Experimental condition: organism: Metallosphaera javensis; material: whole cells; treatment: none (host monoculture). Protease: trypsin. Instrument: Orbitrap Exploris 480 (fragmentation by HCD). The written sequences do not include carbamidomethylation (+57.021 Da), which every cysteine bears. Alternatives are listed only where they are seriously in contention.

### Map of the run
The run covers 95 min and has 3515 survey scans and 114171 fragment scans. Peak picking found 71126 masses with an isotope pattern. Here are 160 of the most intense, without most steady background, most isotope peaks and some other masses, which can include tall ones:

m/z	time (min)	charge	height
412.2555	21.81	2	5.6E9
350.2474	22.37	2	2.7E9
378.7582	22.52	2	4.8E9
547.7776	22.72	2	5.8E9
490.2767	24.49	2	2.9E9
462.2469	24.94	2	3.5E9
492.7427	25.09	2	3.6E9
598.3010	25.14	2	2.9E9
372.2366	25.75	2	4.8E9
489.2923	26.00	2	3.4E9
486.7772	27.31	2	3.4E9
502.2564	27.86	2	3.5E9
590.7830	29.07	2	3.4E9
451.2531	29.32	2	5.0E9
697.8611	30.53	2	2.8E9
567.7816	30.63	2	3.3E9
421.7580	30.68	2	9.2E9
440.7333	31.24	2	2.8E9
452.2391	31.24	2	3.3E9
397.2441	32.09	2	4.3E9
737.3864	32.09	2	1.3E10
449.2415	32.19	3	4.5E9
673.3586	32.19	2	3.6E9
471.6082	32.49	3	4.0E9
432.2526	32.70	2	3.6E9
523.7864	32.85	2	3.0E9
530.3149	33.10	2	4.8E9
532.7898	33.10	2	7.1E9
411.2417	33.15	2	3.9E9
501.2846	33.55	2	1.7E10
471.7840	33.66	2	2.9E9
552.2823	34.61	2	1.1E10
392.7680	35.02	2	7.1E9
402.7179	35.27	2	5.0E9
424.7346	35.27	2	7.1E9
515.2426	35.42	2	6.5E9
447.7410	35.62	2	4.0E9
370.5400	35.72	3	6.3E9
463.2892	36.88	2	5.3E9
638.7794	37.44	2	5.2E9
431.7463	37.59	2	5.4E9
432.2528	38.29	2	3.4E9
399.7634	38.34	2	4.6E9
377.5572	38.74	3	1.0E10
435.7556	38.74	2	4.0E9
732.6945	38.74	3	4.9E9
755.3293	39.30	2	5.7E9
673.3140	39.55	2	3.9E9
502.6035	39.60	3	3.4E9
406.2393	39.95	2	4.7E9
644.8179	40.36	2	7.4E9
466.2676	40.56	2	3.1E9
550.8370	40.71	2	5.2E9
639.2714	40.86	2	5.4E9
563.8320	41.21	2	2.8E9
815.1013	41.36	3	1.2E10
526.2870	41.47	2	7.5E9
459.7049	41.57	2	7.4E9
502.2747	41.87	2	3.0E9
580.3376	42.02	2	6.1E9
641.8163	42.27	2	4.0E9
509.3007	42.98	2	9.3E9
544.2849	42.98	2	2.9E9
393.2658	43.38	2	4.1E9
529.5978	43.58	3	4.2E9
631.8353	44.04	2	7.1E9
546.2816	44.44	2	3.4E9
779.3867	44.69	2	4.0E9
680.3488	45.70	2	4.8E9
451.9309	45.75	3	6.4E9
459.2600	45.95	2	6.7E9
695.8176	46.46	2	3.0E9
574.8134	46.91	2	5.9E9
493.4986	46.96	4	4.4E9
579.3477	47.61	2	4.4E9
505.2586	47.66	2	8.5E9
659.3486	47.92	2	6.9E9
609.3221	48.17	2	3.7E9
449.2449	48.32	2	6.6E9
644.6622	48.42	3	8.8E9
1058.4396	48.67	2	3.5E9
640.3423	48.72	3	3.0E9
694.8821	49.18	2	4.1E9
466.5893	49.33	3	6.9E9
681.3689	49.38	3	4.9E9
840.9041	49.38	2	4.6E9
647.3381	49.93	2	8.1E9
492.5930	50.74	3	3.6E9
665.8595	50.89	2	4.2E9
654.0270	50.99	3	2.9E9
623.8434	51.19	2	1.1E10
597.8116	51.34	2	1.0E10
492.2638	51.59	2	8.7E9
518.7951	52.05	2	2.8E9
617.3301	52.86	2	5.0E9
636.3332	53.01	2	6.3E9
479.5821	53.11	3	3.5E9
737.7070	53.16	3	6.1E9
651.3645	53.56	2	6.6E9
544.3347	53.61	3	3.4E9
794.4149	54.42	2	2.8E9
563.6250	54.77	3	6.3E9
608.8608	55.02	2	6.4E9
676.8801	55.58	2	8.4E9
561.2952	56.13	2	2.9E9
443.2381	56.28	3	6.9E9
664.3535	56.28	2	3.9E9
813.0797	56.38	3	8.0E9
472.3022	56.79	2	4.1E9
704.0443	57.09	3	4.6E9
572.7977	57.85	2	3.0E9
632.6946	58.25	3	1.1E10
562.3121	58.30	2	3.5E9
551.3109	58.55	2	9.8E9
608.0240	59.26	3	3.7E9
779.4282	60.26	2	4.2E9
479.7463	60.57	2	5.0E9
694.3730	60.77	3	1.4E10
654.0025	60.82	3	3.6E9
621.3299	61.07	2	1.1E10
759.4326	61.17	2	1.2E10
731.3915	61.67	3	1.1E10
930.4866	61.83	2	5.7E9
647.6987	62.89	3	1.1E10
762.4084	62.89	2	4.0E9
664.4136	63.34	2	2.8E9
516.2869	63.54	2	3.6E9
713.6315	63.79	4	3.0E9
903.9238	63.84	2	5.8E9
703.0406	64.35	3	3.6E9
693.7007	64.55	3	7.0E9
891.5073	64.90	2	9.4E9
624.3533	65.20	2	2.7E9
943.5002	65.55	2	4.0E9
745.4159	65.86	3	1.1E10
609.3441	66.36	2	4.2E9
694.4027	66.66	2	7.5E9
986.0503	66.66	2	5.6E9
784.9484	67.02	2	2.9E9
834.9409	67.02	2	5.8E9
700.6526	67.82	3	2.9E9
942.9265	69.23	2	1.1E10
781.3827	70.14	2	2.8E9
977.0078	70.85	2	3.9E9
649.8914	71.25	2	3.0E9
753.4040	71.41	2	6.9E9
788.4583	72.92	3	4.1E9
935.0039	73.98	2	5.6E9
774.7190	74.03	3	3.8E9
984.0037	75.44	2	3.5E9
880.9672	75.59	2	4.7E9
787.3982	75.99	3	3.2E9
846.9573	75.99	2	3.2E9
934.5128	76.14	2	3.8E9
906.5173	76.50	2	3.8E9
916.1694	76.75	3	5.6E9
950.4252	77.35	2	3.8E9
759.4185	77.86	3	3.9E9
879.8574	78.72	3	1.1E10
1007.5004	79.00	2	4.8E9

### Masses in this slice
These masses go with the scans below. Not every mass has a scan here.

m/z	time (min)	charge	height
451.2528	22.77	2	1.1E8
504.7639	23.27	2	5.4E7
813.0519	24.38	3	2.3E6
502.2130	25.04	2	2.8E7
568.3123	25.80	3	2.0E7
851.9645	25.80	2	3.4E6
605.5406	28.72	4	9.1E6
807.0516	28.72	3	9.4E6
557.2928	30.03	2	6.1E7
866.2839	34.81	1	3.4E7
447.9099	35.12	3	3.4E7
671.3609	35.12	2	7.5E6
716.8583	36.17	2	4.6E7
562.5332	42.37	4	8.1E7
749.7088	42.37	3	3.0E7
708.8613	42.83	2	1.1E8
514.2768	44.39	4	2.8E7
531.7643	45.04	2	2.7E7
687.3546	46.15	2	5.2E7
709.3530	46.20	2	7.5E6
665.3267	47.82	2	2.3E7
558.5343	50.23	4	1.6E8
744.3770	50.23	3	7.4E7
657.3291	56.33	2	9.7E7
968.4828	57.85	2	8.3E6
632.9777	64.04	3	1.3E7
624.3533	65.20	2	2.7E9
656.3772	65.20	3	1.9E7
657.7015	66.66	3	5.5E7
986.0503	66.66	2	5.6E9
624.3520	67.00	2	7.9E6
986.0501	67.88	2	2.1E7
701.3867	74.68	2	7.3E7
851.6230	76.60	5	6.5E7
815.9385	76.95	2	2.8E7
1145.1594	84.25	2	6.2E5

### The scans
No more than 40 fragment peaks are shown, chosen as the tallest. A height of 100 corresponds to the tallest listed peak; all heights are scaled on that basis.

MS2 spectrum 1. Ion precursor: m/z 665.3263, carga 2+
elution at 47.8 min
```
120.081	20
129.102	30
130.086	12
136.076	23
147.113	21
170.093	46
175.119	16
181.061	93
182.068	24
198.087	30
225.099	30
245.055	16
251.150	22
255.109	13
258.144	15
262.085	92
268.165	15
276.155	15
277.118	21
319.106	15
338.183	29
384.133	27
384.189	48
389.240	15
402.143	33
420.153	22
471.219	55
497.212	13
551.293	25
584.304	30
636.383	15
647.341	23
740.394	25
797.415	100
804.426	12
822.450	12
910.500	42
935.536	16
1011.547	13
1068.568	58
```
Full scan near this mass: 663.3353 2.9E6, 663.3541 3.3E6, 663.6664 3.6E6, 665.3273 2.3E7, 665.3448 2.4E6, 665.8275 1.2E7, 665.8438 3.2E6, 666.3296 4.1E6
Putative IDs: {"NM(+15.99)GTIGGVISHLD": "99%"}
Matched peaks: y8 (797.415), b2 (262.085), y11 (1068.568), y4 (471.219), y3 (384.189), y9 (910.500), b4-H2O (402.143), b2-CH4SO (198.087), internal-SH (225.099), y5 (584.304), internal-ISH (338.183), y7 (740.394), b4 (420.153), internal-HL (251.150), b3 (319.106), b3-CH4SO (255.109), y10 (1011.547)

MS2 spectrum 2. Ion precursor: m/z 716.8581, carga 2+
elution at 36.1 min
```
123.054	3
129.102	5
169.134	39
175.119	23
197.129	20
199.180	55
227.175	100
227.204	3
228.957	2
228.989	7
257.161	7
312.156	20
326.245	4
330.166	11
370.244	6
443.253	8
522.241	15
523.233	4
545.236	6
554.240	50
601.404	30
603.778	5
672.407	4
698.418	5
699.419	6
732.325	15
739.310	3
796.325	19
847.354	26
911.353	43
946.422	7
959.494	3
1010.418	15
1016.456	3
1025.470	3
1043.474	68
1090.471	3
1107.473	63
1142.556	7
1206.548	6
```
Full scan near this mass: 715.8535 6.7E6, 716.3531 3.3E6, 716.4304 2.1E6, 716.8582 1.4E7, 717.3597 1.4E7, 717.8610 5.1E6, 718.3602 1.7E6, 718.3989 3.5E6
Putative IDs: {"ILVPVDGSENSM(+15.99)R": "99%"}
Matched peaks: b2 (227.175), y10-CH4SO (1043.474), y10 (1107.473), a2 (199.180), y10 2+ (554.240), y8 (911.353), internal-VP-CO (169.134), y8-CH4SO (847.354), y1 (175.119), internal-VP (197.129), internal-PVD (312.156), y7 (796.325), y10-CH4SO 2+ (522.241), y9 (1010.418), y7-CH4SO (732.325), y9-CH4SO (946.422), y10-H2O 2+ (545.236), y11 (1206.548), y11 2+ (603.778), b3 (326.245), y4 (523.233), y6 (739.310)

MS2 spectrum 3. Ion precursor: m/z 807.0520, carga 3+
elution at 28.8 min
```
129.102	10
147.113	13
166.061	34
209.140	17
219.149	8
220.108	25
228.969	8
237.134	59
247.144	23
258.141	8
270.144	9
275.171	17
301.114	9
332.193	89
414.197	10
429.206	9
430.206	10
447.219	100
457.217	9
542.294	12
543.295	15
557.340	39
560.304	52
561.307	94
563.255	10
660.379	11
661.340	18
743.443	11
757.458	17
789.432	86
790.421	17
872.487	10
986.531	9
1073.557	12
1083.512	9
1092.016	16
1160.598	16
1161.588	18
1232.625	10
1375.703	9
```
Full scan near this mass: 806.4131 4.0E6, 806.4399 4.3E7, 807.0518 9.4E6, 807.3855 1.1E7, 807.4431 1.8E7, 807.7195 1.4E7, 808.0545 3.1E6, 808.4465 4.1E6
Putative IDs: {"VHPNDHVNMSQSSNDTVPTAIR": "90%"}
Matched peaks: b2 (237.134), y5 (557.340), y7 (757.458), a2 (209.140), y20 2+ (1092.016), y11 (1160.598), y10 (1073.557), b5 (563.255), y8 (872.487), b8 2+ (457.217), internal-PTA (270.144), y9 (986.531), y13 (1375.703), y20-NH3 2+ (1083.512)

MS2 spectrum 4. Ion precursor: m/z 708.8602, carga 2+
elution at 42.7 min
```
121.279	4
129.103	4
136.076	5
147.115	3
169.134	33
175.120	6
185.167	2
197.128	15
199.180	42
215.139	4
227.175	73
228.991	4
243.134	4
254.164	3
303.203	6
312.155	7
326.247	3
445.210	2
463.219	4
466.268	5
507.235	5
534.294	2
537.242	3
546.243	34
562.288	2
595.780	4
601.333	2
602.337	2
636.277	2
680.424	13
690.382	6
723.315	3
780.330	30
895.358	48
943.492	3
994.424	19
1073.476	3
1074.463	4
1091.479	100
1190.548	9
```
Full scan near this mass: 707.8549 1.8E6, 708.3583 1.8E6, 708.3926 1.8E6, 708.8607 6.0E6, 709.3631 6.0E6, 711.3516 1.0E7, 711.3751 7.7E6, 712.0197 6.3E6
Compared with scan 2, the neutral mass is about 16.00 Da lighter. Recurring here: scan 2's b2, b3 and y1. Shifted by that mass: scan 2's y4 to 507.235, y6 to 723.315, y7 to 780.330, y8 to 895.358, y9 to 994.424.
Putative IDs: {"ILVPVDGSENSMR": "99%"}
Matched peaks: y10 (1091.479), b2 (227.175), y8 (895.358), a2 (199.180), y10 2+ (546.243), internal-VP-CO (169.134), y7 (780.330), y9 (994.424), internal-VP (197.128), y11 (1190.548), internal-PVD (312.155), y1 (175.120), y4 (507.235), y10-NH3 (1074.463), y11 2+ (595.780), b3 (326.247), y6 (723.315), y10-H2O (1073.476), y10-H2O 2+ (537.242), y5 (636.277)

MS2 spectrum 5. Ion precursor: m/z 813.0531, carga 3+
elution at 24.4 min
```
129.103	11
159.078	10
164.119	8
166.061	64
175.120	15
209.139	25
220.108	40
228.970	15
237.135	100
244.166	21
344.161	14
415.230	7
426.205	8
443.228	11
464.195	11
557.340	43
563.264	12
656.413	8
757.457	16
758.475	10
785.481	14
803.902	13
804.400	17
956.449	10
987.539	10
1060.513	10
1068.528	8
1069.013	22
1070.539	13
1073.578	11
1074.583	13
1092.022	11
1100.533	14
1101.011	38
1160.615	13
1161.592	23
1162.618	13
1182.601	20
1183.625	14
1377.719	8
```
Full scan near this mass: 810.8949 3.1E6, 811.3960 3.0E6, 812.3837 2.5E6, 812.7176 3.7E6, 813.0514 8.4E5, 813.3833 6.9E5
Putative IDs: {"VHPNDHVNM(+15.99)SQSSNDTVPTAIR at M+2": "85%"}
Matched peaks: b2 (237.135), y5 (557.340), a2 (209.139), y7 (757.457), y1 (175.120), y10 M+1 (1074.583), b5 (563.264), y10 (1073.578), y6 (656.413)

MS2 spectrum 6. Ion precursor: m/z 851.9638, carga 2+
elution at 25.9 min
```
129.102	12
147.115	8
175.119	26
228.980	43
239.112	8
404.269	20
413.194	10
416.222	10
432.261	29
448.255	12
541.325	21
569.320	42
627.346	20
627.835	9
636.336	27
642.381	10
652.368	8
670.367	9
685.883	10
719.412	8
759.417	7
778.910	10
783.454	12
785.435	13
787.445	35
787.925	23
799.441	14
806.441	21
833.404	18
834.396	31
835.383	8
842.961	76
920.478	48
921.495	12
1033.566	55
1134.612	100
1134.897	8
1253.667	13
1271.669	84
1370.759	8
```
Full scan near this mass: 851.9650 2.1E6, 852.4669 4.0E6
Putative IDs: {"KGFVHTLNSTAVATTR": "99%"}
Matched peaks: y11 (1134.612), y12 (1271.669), precursor-H2O 2+ (842.961), y10 (1033.566), y9 (920.478), b5 (569.320), b4 (432.261), y12 2+ (636.336), y1 (175.119), y15 2+ (787.925), a5 (541.325), y8 (806.441), y12-H2O 2+ (627.346), a4 (404.269), y12-H2O (1253.667), b7 (783.454), y4 (448.255), y13 2+ (685.883), y15-H2O 2+ (778.910), b6 (670.367), y12-NH3 2+ (627.835), y7 (719.412), b6-H2O (652.368), internal-HT (239.112), y13 (1370.759), y14 2+ (759.417)

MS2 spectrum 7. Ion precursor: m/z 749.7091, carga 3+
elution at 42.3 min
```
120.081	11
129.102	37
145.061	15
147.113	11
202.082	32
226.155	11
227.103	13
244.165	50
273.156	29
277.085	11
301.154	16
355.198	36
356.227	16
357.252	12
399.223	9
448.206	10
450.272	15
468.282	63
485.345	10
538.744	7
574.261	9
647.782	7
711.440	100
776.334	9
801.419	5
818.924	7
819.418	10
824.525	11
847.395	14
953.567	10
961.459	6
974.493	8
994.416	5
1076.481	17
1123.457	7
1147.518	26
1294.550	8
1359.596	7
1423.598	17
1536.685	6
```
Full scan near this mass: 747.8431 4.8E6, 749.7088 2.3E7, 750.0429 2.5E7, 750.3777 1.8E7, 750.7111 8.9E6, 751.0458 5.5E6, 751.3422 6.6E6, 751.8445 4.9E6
Putative IDs: {"SGGVFYHVNDAM(+15.99)EIPEKLPK": "99%"}
Matched peaks: y6 (711.440), y8-H2O 2+ (468.282), y2 (244.165), y1-H2O (129.102), internal-PEK (355.198), b3 (202.082), a4 (273.156), b11 (1147.518), b13 (1423.598), b10 (1076.481), y6 2+ (356.227), b4 (301.154), b2 (145.061), internal-PE (227.103), y3 (357.252), internal-M(+15.99)E (277.085), y7 (824.525), F immonium (120.081), y1 (147.113), y2-H2O (226.155), y8 (953.567), y4 (485.345), b11 2+ (574.261), b12 (1294.550), b10 2+ (538.744), y14 2+ (818.924), b13-CH4SO (1359.596), b12 2+ (647.782), b9 (961.459), b14 (1536.685)

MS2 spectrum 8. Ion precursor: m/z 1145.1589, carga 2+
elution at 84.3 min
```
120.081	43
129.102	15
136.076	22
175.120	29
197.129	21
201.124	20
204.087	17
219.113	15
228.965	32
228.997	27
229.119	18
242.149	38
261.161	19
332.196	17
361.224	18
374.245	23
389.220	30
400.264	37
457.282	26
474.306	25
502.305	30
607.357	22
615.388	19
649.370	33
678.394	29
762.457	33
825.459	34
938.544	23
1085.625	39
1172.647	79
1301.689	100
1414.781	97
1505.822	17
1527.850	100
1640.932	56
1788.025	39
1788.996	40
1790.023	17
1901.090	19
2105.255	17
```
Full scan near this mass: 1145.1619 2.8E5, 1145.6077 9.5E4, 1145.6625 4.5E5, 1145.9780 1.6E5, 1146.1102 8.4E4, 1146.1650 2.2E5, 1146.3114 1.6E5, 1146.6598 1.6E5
Putative IDs: {"GLAFLFILLESFLFAFALTR": "99%"}
Matched peaks: y13 (1527.850), y11 (1301.689), y12 (1414.781), y10 (1172.647), y14 (1640.932), F immonium (120.081), y15 (1788.025), y9 (1085.625), b3 (242.149), y7 (825.459), b6 (649.370), b7 (762.457), b5 (502.305), b4 (389.220), y1 (175.120), y6 (678.394), a5 (474.306), y8 (938.544), internal-LFI (374.245), y5 (607.357), internal-FL (261.161), b17 (1901.090), a4 (361.224), internal-LAF (332.196), internal-AF (219.113)

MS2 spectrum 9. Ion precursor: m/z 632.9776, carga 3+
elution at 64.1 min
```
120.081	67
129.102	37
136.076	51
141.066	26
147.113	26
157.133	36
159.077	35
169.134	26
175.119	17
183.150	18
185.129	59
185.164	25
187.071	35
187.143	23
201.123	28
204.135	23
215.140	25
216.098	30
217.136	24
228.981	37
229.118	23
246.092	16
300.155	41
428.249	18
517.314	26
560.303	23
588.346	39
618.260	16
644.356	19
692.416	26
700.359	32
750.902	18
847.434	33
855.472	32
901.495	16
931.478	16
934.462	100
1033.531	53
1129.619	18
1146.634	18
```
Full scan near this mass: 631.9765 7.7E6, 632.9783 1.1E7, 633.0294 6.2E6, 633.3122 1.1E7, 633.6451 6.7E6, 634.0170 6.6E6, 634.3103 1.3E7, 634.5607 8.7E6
Putative IDs: no confident match

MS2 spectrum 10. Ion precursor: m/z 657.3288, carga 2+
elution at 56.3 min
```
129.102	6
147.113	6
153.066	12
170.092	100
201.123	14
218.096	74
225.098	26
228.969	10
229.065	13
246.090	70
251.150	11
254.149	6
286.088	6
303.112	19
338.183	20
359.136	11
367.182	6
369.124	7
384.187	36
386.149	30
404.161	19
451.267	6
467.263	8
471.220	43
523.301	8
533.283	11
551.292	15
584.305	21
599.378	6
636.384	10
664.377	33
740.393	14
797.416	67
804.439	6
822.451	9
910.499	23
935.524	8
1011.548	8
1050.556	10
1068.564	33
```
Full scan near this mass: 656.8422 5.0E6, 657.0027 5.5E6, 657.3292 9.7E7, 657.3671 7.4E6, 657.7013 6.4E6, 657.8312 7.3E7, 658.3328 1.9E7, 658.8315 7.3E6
Relative to scan 1, this peptide measures about 15.99 Da lighter. The peaks in common include that scan's y3, y4, y5, y7, y8, y9, y10 and y11. Moved by the same mass: scan 1's b2 to 246.090, b3 to 303.112, b4 to 404.161.
Putative IDs: {"NMGTIGGVISHLD": "99%"}
Matched peaks: a2 (218.096), b2 (246.090), y8 (797.416), y4 (471.220), y3 (384.187), y11 (1068.564), b4-H2O (386.149), internal-SH (225.098), y9 (910.499), y5 (584.305), internal-ISH (338.183), b4 (404.161), b3 (303.112), internal-IS (201.123), y7 (740.393), b2-NH3 (229.065), internal-HL (251.150), y11-H2O (1050.556), y10 (1011.548), internal-ISHL (451.267), b3-NH3 (286.088)

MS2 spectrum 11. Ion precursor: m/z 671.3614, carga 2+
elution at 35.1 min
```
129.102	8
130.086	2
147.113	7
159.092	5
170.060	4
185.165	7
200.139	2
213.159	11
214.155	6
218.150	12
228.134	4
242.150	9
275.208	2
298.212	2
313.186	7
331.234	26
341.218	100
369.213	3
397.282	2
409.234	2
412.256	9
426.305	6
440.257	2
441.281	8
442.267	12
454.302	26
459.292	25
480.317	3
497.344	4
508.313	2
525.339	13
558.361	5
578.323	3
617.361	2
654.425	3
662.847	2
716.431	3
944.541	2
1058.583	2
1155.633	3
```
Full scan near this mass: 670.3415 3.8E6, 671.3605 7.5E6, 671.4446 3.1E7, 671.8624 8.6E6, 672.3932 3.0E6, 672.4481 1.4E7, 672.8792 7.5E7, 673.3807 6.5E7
Putative IDs: no confident match

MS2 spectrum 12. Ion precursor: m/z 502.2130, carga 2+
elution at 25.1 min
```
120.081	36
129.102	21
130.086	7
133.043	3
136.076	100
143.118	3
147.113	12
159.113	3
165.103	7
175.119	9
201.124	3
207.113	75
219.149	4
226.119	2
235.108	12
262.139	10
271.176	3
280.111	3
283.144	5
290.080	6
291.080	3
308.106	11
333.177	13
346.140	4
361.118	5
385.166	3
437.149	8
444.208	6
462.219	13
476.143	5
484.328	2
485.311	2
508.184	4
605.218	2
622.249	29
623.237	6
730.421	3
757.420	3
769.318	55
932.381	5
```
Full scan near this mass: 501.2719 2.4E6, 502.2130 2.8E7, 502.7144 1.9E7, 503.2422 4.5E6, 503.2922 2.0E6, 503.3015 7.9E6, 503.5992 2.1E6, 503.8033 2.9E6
Putative IDs: {"AYFCEADK": "99%"}
Matched peaks: Y immonium (136.076), a2 (207.113), y6 (769.318), F immonium (120.081), y5 (622.249), y1-H2O (129.102), y3 (333.177), y4 (462.219), b2 (235.108), y1 (147.113), internal-FC (308.106), y2 (262.139), internal-FCE (437.149), y1-NH3 (130.086), internal-CE (290.080), y4-H2O (444.208), internal-CEA (361.118), y7 (932.381), internal-CEAD (476.143), internal-FCEA (508.184), y6 2+ (385.166), internal-FC-CO (280.111), C(cam) immonium (133.043), y5-NH3 (605.218)

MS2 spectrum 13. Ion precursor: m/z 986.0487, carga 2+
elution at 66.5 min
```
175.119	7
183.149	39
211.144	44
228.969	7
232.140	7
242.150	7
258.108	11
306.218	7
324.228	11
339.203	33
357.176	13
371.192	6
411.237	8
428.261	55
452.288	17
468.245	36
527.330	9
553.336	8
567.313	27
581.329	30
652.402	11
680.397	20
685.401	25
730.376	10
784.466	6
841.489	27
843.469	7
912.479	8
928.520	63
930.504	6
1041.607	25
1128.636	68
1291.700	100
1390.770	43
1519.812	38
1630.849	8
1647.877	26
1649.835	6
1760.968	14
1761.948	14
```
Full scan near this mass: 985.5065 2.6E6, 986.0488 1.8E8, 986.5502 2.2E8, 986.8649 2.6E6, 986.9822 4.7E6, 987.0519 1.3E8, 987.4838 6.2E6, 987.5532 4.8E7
Putative IDs: {"LPIQEVYSISGVGTVPVGR": "99%"}
Matched peaks: y13 (1291.700), y12 (1128.636), y10 (928.520), y4 (428.261), b2 (211.144), y14 (1390.770), a2 (183.149), y15 (1519.812), internal-PIQE (468.245), internal-PIQ (339.203), b5 (581.329), y9 (841.489), internal-PIQEV (567.313), y16 (1647.877), y11 (1041.607), y7 (685.401), b6 (680.397), b4 (452.288), y17 (1760.968), internal-QEV (357.176), a6 (652.402), internal-QE (258.108), b3 (324.228), internal-PIQEVY (730.376), y5 (527.330), y4-NH3 (411.237), b8-H2O (912.479), y16-NH3 (1630.849), a5 (553.336), y2 (232.140), b3-H2O (306.218), internal-IQ (242.150), y1 (175.119), y8 (784.466), internal-IQE (371.192)

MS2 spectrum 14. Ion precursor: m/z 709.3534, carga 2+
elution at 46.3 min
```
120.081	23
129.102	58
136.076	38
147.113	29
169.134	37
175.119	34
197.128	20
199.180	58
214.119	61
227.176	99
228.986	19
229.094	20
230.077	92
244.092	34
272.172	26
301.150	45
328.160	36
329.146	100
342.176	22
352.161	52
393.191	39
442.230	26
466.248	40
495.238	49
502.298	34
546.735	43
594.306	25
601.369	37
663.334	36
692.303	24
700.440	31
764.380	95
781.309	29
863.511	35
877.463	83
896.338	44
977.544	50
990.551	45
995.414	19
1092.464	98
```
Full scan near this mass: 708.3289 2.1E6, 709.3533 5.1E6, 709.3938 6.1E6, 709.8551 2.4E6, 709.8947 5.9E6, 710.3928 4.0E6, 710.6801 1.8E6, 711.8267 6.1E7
Relative to scan 4, this peptide measures about 0.99 Da heavier. Shared peaks include scan 4's b2 and y1. Moved by the same mass, divided by the ion's charge: scan 4's y7 to 781.309, y8 to 896.338, y9 to 995.414, y10 to 1092.464, y10 2+ to 546.735.
Putative IDs: {"ILVPVDGSEN(+0.98)SMR": "98%"}
Matched peaks: b2 (227.176), y10 (1092.464), a2 (199.180), y8 (896.338), y10 2+ (546.735), y3 (393.191), y1 (175.119), y7 (781.309), y9 (995.414)

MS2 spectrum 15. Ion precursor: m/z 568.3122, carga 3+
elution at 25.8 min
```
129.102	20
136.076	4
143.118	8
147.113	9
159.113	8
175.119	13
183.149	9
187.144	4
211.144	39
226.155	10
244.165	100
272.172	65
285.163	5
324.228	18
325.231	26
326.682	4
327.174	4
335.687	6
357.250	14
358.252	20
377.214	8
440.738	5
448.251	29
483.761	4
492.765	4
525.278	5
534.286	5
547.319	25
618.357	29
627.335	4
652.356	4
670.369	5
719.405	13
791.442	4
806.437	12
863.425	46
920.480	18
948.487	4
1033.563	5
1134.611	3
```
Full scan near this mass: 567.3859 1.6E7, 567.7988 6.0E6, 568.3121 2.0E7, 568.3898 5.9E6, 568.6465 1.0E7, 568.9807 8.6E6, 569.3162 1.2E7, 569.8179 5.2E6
Same neutral mass as scan 6, at another charge and at about the same time. Shared peaks include that scan's b6, y1, y4, y7, y8, y9, y10 and y11.
Putative IDs: {"KGFVHTLNSTAVATTR": "99%"}
Matched peaks: y6 (618.357), y4 (448.251), y5 (547.319), y9 (920.480), y1 (175.119), y7 (719.405), y8 (806.437), y3 (377.214), b6 2+ (335.687), b5 2+ (285.163), b6 (670.369), b8-NH3 2+ (440.738), y10 (1033.563), b10-H2O 2+ (534.286), b6-H2O 2+ (326.682), b6-NH3 2+ (327.174), b9-H2O 2+ (483.761), b6-H2O (652.356), b9 2+ (492.765), y12-H2O 2+ (627.335), y11 (1134.611)

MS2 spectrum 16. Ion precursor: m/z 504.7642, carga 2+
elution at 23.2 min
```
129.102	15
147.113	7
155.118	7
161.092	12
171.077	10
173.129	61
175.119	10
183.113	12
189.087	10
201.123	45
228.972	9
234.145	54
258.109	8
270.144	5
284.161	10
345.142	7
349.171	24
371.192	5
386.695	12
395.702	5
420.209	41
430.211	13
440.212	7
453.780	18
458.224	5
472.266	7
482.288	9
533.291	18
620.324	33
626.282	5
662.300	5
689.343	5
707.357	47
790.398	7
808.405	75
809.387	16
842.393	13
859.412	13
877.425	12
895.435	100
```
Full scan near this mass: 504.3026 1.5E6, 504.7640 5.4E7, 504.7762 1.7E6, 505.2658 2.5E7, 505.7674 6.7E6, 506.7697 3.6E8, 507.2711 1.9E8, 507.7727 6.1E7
Putative IDs: {"ISTSSIADSK": "99%"}
Matched peaks: y9 (895.435), y8 (808.405), a2 (173.129), y2 (234.145), y7 (707.357), b2 (201.123), y4 (420.209), y6 (620.324), y3 (349.171), y5 (533.291), y1-H2O (129.102), y9-H2O (877.425), b2-H2O (183.113), internal-ST-CO (161.092), internal-ST-H2O (171.077), internal-ST (189.087), b3-H2O (284.161), y1 (147.113), y8-H2O (790.398), y8-H2O 2+ (395.702), b4-H2O (371.192), b5-H2O (458.224), y7-H2O (689.343)

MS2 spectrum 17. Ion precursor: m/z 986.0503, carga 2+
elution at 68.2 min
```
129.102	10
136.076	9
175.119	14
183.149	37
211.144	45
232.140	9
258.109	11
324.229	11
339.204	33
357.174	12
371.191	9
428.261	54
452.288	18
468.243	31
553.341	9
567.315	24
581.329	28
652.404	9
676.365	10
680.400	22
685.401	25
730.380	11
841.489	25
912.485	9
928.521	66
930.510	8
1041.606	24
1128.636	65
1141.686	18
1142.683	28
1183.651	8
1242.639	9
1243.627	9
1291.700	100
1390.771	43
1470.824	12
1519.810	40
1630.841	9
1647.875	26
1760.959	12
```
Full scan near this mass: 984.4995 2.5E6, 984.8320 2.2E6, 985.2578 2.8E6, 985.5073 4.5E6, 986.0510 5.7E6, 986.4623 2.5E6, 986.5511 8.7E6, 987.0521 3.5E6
Same precursor as scan 13, but 2 min later. Recurring here: scan 13's y10, y11, y12, y13, y14, y15, y16 and y17.
Putative IDs: {"LPIQEVYSISGVGTVPVGR": "99%"}
Matched peaks: y13 (1291.700), y10 (928.521), y12 (1128.636), y4 (428.261), b2 (211.144), y14 (1390.771), y15 (1519.810), a2 (183.149), internal-PIQ (339.204), internal-PIQE (468.243), b5 (581.329), y16 (1647.875), y7 (685.401), y9 (841.489), y11 (1041.606), internal-PIQEV (567.315), b6 (680.400), b4 (452.288), y1 (175.119), internal-QEV (357.174), y17 (1760.959), internal-QE (258.109), internal-PIQEVY (730.380), b3 (324.229), y16-NH3 (1630.841), a6 (652.404), b8-H2O (912.485), Y immonium (136.076), y2 (232.140), internal-IQE (371.191)

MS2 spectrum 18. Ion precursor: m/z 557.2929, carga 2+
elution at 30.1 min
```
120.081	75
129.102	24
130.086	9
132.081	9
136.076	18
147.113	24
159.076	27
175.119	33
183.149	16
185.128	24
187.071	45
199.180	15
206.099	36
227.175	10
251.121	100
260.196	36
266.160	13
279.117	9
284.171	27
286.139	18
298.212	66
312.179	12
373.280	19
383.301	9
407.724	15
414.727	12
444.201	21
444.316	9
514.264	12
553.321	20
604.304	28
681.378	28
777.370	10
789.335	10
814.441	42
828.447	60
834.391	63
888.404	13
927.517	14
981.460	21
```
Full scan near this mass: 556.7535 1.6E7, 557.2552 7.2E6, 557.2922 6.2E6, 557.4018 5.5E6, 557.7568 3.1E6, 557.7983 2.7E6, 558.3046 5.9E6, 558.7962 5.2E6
Putative IDs: {"DAVFQQLHR": "99%"}
Matched peaks: F immonium (120.081), y6 (828.447), b2 (187.071), y1 (175.119), y5 (681.378), a2 (159.076), y4 (553.321), b3 (286.139), y7 (927.517), y6 2+ (414.727), y2 (312.179)

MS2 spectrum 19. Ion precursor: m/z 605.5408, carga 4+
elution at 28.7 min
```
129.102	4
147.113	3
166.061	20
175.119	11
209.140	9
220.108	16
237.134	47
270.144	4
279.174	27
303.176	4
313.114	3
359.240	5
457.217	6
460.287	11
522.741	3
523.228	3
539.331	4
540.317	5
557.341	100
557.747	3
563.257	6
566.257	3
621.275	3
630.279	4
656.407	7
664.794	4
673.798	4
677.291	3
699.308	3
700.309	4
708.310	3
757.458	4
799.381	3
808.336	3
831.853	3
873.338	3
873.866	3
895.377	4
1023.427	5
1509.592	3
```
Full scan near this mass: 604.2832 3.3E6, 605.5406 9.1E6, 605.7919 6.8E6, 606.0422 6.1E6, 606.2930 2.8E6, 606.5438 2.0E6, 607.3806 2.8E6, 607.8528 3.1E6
The same neutral mass as scan 3, at another charge and at about the same time. Shared peaks include scan 3's b2, b5, b8 2+, y5 and y7.
Putative IDs: {"VHPNDHVNMSQSSNDTVPTAIR": "99%"}
Matched peaks: y5 (557.341), b2 (237.134), y5 2+ (279.174), y4 (460.287), y1 (175.119), a2 (209.140), y6 (656.407), b8 2+ (457.217), b5 (563.257), y5-NH3 (540.317), y3 (359.240), y7 (757.458), b12-H2O 2+ (664.794), b6 (700.309), b12 2+ (673.798), internal-PTA (270.144), y5-H2O (539.331), b11 2+ (630.279), b11-H2O 2+ (621.275), b9 2+ (522.741), b7 (799.381), b15 2+ (831.853), b10 2+ (566.257), b13-H2O 2+ (708.310), b16-NH3 2+ (873.866)

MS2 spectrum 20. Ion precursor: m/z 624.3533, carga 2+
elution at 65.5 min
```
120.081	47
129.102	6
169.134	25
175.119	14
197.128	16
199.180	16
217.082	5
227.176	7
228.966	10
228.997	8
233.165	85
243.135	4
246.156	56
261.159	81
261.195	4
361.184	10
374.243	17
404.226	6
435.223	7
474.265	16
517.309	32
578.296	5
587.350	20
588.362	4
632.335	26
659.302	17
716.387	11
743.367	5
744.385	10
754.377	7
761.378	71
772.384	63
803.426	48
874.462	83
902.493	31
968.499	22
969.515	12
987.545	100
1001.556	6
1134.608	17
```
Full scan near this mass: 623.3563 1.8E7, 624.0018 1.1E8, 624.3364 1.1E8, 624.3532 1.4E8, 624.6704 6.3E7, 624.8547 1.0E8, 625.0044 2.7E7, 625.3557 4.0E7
Putative IDs: {"IFLLEDLQTR": "99%"}
Matched peaks: y8 (987.545), a2 (233.165), y7 (874.462), b2 (261.159), y6 (761.378), F immonium (120.081), y4 (517.309), y5 (632.335), y9 (1134.608), b3 (374.243), internal-LL-CO (199.180), y1 (175.119), internal-LL (227.176), y3 (404.226), y6-H2O (743.367), internal-LE (243.135)
Likely interfering peptide: KAGDETGLPVVSEILDAR (3+), giving y2 (246.156), y3 (361.184), y4 (474.265), y5 (587.350), b7 (659.302), b8 (772.384), y7 (803.426), y8 (902.493), b10 (968.499), y9 (1001.556)

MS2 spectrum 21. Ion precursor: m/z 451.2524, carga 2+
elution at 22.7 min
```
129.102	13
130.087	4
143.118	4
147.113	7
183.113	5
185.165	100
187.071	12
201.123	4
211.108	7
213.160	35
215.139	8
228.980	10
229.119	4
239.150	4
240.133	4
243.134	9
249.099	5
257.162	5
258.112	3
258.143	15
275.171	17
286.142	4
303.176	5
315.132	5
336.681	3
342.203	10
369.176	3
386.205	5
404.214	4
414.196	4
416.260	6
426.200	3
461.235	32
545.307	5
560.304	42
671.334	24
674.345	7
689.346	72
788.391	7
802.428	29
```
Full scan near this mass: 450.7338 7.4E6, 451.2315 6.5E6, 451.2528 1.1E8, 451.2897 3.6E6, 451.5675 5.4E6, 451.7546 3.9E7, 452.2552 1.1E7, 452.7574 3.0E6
Putative IDs: {"VLEVGEQK": "99%"}
Matched peaks: a2 (185.165), y6 (689.346), y5 (560.304), b2 (213.160), y4 (461.235), y7 (802.428), y6-H2O (671.334), y2 (275.171), y2-NH3 (258.143), y1-H2O (129.102), internal-GE (187.071), b3 (342.203), internal-LE (243.134), internal-LE-CO (215.139), y1 (147.113), internal-EV-H2O (211.108), internal-GEQ (315.132), y2-H2O (257.162), y3-H2O (386.205), internal-EVG (286.142), internal-EV-CO (201.123), internal-EV (229.119), y1-NH3 (130.087), y3 (404.214), internal-VGEQ (414.196)

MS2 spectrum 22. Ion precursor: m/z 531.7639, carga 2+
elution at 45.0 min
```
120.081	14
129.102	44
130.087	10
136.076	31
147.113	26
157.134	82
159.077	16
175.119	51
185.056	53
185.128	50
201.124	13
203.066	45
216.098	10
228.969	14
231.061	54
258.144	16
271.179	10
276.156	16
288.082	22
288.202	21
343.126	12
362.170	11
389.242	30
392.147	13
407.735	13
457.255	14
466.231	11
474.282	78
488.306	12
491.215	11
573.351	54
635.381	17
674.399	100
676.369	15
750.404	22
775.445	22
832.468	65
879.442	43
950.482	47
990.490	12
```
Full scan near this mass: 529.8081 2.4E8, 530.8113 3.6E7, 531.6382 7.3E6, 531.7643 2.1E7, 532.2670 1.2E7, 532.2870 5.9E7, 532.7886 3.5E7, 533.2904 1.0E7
Putative IDs: {"DDGTTVWIR": "99%"}
Matched peaks: y5 (674.399), y3 (474.282), y7 (832.468), y4 (573.351), b2 (231.061), y1 (175.119), a2 (203.066), y6 (775.445), b3 (288.082), y2 (288.202), internal-GT (159.077), y3-NH3 (457.255), internal-TV (201.124), y7-H2O 2+ (407.735), y2-NH3 (271.179)

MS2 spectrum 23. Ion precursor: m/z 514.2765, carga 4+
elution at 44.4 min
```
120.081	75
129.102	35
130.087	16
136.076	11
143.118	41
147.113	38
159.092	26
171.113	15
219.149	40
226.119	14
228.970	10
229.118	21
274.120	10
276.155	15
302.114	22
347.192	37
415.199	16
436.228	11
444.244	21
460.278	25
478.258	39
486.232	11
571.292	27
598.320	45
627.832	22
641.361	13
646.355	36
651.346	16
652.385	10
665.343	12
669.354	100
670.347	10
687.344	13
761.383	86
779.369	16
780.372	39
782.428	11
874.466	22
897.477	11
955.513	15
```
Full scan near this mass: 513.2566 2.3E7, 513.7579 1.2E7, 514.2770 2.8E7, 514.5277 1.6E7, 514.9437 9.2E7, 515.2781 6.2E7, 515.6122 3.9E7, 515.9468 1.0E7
Putative IDs: {"KYFFTIIDAPGHRDFVK": "90%"}
Matched peaks: F immonium (120.081), y8 2+ (478.258), y1 (147.113), y1-H2O (129.102), y10 2+ (571.292), y11 2+ (627.832), y1-NH3 (130.087), y8 (955.513), internal-APG (226.119), b5 (687.344), Y immonium (136.076), b6-H2O (782.428)

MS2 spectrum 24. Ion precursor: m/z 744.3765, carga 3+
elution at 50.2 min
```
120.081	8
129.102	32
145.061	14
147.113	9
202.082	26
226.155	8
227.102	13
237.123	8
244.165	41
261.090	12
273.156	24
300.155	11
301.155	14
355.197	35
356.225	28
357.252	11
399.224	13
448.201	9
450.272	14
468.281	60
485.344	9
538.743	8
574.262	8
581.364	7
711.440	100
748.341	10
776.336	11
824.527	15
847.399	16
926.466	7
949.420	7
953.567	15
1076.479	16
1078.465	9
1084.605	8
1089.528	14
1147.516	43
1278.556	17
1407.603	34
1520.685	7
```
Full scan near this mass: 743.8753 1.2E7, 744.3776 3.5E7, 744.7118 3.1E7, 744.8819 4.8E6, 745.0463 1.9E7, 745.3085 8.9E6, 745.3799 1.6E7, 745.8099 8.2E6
Against scan 7, the neutral mass is about 16.00 Da lighter. The peaks in common include that scan's y1, y2, y3, y4, y6, y6 2+, y7 and y8. Moved by the same mass: scan 7's b12 to 1278.556, b13 to 1407.603, b14 to 1520.685.
Putative IDs: {"SGGVFYHVNDAMEIPEKLPK": "99%"}
Matched peaks: y6 (711.440), y8-H2O 2+ (468.281), b11 (1147.516), y2 (244.165), internal-PEK (355.197), b13 (1407.603), y1-H2O (129.102), y6 2+ (356.225), b3 (202.082), b12 (1278.556), b10 (1076.479), y7 (824.527), y8 (953.567), b2 (145.061), internal-PE (227.102), internal-ME (261.090), y3 (357.252), b7 (748.341), internal-FYH (448.201), y1 (147.113), y4 (485.344), F immonium (120.081), y9 (1084.605), y2-H2O (226.155), b11 2+ (574.262), b10 2+ (538.743), b14 (1520.685)

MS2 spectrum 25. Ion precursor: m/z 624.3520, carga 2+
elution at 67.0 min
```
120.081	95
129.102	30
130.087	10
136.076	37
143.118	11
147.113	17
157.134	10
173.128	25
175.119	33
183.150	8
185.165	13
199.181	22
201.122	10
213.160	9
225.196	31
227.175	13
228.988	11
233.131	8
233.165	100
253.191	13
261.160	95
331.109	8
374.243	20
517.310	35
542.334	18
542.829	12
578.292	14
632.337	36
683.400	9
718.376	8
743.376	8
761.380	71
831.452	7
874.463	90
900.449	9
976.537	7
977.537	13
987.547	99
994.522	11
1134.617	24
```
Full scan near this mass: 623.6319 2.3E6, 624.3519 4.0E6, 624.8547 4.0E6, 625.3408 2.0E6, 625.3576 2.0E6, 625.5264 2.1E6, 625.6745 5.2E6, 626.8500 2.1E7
Same precursor as scan 20, but 2 min later. Recurring here: scan 20's b3, y1, y4, y5, y6, y7, y8 and y9.
Putative IDs: {"IFLLEDLQTR": "99%"}
Matched peaks: a2 (233.165), y8 (987.547), b2 (261.160), F immonium (120.081), y7 (874.463), y6 (761.380), y5 (632.337), y4 (517.310), y1 (175.119), y9 (1134.617), internal-LL-CO (199.181), b3 (374.243), internal-LL (227.175), y6-H2O (743.376)

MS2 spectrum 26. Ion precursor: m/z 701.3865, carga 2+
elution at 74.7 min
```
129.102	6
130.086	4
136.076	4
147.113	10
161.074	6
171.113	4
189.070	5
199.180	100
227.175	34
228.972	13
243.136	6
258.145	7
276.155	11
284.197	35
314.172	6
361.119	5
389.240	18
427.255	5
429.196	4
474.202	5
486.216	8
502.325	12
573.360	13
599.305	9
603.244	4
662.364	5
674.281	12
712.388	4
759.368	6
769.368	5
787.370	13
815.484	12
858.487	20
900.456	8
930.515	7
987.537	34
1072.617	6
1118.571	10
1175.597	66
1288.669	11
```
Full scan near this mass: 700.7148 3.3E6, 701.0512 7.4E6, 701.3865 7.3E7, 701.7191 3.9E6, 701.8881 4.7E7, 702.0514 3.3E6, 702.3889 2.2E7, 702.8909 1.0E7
Putative IDs: {"ILGMGDLEAIIEK": "99%"}
Matched peaks: a2 (199.180), y11 (1175.597), b3 (284.197), y9 (987.537), b2 (227.175), y3 (389.240), y5 (573.360), y7 (815.484), y4 (502.325), y2 (276.155), y1 (147.113), y10 (1118.571), b9 (900.456), y2-H2O (258.145), y8 (930.515), y1-H2O (129.102), internal-GM-CO (161.074), internal-LEA (314.172), internal-LE (243.136), internal-GM (189.070), internal-GMGD (361.119), internal-LEAI (427.255), internal-LG (171.113), y1-NH3 (130.086), internal-DLEA (429.196)

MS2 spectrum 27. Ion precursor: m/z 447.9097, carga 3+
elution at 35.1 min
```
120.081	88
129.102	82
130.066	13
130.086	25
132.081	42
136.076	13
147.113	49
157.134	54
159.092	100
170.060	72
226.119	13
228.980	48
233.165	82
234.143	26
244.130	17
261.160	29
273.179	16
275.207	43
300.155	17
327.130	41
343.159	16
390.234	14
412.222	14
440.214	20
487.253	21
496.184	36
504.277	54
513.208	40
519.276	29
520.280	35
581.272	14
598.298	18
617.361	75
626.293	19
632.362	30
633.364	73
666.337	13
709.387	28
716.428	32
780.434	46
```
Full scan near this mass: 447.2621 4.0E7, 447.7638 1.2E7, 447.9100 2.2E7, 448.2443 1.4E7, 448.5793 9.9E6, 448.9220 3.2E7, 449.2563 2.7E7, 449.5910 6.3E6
Putative IDs: no reliable match

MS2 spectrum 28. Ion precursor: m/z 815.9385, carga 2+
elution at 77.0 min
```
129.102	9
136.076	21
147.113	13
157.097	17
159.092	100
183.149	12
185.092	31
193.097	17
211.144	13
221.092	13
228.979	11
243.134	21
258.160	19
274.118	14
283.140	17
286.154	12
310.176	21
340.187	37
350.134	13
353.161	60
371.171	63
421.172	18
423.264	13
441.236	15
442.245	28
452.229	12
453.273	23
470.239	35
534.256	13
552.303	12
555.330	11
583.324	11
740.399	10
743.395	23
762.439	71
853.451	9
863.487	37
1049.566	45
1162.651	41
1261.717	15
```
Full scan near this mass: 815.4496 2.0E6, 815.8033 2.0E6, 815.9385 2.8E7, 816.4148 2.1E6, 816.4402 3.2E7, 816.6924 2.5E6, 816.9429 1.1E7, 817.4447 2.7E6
Putative IDs: {"GYEAILLQPGQSIEL": "80%"}
Matched peaks: y7 (743.395), y2-H2O (243.134), Y immonium (136.076), b4 (421.172), a2 (193.097), b5 (534.256), b2 (221.092), b3 (350.134)

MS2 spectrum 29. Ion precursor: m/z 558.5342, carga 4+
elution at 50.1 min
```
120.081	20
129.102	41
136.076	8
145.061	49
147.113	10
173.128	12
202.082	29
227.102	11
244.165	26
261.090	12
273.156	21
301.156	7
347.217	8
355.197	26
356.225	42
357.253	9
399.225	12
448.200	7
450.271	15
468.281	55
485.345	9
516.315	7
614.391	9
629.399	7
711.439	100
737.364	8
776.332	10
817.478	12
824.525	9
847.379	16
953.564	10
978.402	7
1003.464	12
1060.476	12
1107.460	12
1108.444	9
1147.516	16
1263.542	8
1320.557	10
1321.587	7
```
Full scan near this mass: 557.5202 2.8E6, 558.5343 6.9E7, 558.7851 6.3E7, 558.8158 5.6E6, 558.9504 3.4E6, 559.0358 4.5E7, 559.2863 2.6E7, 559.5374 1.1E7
Same neutral mass as scan 24, in a different charge state and at about the same time. Recurring here: scan 24's y1, y2, y3, y4, y6, y6 2+, y7 and y8.
Putative IDs: {"SGGVFYHVNDAMEIPEKLPK": "99%"}
Matched peaks: y6 (711.439), y8-H2O 2+ (468.281), b2 (145.061), y6 2+ (356.225), y1-H2O (129.102), b3 (202.082), y2 (244.165), internal-PEK (355.197), a4 (273.156), F immonium (120.081), b11 (1147.516), internal-ME (261.090), internal-PE (227.102), y1 (147.113), y8 (953.564), y4 (485.345), y7 (824.525), y3 (357.253), y5 (614.391), y6-H2O 2+ (347.217), Y immonium (136.076), internal-FYH (448.200), b4 (301.156)

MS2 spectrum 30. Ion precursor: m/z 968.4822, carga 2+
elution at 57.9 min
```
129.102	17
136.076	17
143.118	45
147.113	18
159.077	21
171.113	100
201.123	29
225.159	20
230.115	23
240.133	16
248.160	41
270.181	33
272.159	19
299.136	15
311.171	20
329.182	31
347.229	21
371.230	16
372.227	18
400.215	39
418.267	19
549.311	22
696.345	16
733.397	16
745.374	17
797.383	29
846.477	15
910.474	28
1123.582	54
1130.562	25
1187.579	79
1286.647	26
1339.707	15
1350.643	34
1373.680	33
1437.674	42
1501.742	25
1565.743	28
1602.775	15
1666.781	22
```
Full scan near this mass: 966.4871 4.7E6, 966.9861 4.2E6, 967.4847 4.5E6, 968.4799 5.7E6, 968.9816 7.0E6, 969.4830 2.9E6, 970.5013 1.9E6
Putative IDs: {"VAVTGASYGGYLTM(+15.99)MAVTK": "90%", "VAVTGASYGGYLTMM(+15.99)AVTK": "5%"}
Matched peaks (first sequence): b2 (171.113), y11 (1187.579), y11-CH4SO (1123.582), a2 (143.118), y13 (1437.674), y2 (248.160), y12 (1350.643), b3 (270.181), y13-CH4SO (1373.680), internal-AVTG (329.182), y7 (797.383), internal-VT (201.123), y8 (910.474), y15 (1565.743), y12-CH4SO (1286.647), y10 (1130.562), y15-CH4SO (1501.742), internal-TGA (230.115), y5 (549.311), y16 (1666.781), y3 (347.229), internal-TG (159.077), y4 (418.267), internal-AVT (272.159), y1 (147.113), y1-H2O (129.102), Y immonium (136.076), y6 (696.345), b4 (371.230), y16-CH4SO (1602.775), y8-CH4SO (846.477)

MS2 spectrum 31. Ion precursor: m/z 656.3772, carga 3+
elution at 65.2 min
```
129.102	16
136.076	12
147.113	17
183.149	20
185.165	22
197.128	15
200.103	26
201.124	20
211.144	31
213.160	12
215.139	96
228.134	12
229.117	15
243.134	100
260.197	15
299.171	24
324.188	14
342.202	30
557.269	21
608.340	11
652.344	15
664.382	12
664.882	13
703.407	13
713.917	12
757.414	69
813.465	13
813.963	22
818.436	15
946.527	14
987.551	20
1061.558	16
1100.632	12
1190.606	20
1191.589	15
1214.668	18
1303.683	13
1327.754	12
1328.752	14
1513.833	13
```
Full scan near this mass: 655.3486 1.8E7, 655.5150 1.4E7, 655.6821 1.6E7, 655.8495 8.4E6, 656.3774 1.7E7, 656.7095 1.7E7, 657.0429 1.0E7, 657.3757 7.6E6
Putative IDs: {"ELVAQVLNVEVDK(+14.02)VEIR": "15%", "ELVAQVLNVEVD(+14.02)KVEIR": "10%", "ELVAQVLNVEVDKVE(+14.02)IR": "5%"}
Matched peaks (first sequence): b2 (243.134), a2 (215.139), b3 (342.202), internal-VAQ (299.171), y14 2+ M+1 (813.963), y10 (1214.668), y11 M+1 (1328.752), b3-H2O (324.188), y14 2+ (813.465), y11 2+ M+1 (664.882), y11 (1327.754), y9 (1100.632), y12 2+ (713.917), y11 2+ (664.382)

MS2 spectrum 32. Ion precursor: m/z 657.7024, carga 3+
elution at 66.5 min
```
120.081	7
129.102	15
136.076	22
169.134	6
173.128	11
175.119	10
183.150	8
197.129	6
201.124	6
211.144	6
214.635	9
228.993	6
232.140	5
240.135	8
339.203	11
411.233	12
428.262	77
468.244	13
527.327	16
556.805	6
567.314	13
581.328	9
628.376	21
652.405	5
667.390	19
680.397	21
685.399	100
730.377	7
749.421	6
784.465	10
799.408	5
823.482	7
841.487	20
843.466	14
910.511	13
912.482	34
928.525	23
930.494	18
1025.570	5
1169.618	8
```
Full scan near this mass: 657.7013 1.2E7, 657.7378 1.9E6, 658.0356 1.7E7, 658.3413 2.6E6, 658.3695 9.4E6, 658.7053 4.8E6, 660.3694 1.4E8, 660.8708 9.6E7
Same neutral mass as scan 17, at another charge, but 2 min earlier. Shared peaks include that scan's b5, b6, y1, y2, y4, y7, y9 and y10.
Putative IDs: {"LPIQEVYSISGVGTVPVGR": "99%"}
Matched peaks: y7 (685.399), y4 (428.262), b8-H2O (912.482), y10 (928.525), Y immonium (136.076), b6 (680.397), y6 (628.376), y9 (841.487), y7-H2O (667.390), b8 (930.494), y5 (527.327), b7 (843.466), internal-PIQEV (567.314), internal-PIQE (468.244), y10-H2O (910.511), y4-NH3 (411.233), internal-SI-CO (173.128), internal-PIQ (339.203), y1 (175.119), y8 (784.465), b5 (581.328), y4 2+ (214.635), a2 (183.150), b11-H2O (1169.618), y9-H2O (823.482), internal-PIQEVY (730.377), internal-VP-CO (169.134), b2 (211.144), internal-VP (197.129), internal-SI (201.124), y2 (232.140), a6 (652.405), b9-H2O (1025.570)

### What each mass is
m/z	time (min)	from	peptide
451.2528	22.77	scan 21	VLEVGEQK
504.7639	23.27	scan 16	ISTSSIADSK
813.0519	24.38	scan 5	VHPNDHVNM(+15.99)SQSSNDTVPTAIR at M+2
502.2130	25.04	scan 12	AYFCEADK
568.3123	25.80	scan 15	KGFVHTLNSTAVATTR
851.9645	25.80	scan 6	KGFVHTLNSTAVATTR
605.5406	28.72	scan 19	VHPNDHVNMSQSSNDTVPTAIR
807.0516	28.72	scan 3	VHPNDHVNMSQSSNDTVPTAIR
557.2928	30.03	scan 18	DAVFQQLHR
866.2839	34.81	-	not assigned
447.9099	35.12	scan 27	not assigned
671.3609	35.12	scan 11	not assigned
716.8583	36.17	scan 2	ILVPVDGSENSM(+15.99)R
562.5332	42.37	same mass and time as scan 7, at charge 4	SGGVFYHVNDAM(+15.99)EIPEKLPK
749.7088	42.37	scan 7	SGGVFYHVNDAM(+15.99)EIPEKLPK
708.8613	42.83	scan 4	ILVPVDGSENSMR
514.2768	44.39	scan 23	KYFFTIIDAPGHRDFVK
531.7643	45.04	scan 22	DDGTTVWIR
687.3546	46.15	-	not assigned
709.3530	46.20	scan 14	ILVPVDGSEN(+0.98)SMR
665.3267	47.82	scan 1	NM(+15.99)GTIGGVISHLD
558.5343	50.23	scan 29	SGGVFYHVNDAMEIPEKLPK
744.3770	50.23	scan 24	SGGVFYHVNDAMEIPEKLPK
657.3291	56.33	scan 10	NMGTIGGVISHLD
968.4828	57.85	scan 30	VAVTGASYGGYLTM(+15.99)MAVTK (site uncertain)
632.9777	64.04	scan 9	not assigned
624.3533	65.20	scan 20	IFLLEDLQTR
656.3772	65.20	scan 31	ELVAQVLNVEVDK(+14.02)VEIR (only a guess)
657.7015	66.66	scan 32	LPIQEVYSISGVGTVPVGR
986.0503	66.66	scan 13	LPIQEVYSISGVGTVPVGR
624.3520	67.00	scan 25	IFLLEDLQTR
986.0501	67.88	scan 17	LPIQEVYSISGVGTVPVGR
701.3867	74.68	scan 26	ILGMGDLEAIIEK
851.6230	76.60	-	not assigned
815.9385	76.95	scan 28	GYEAILLQPGQSIEL (uncertain)
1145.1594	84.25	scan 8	GLAFLFILLESFLFAFALTR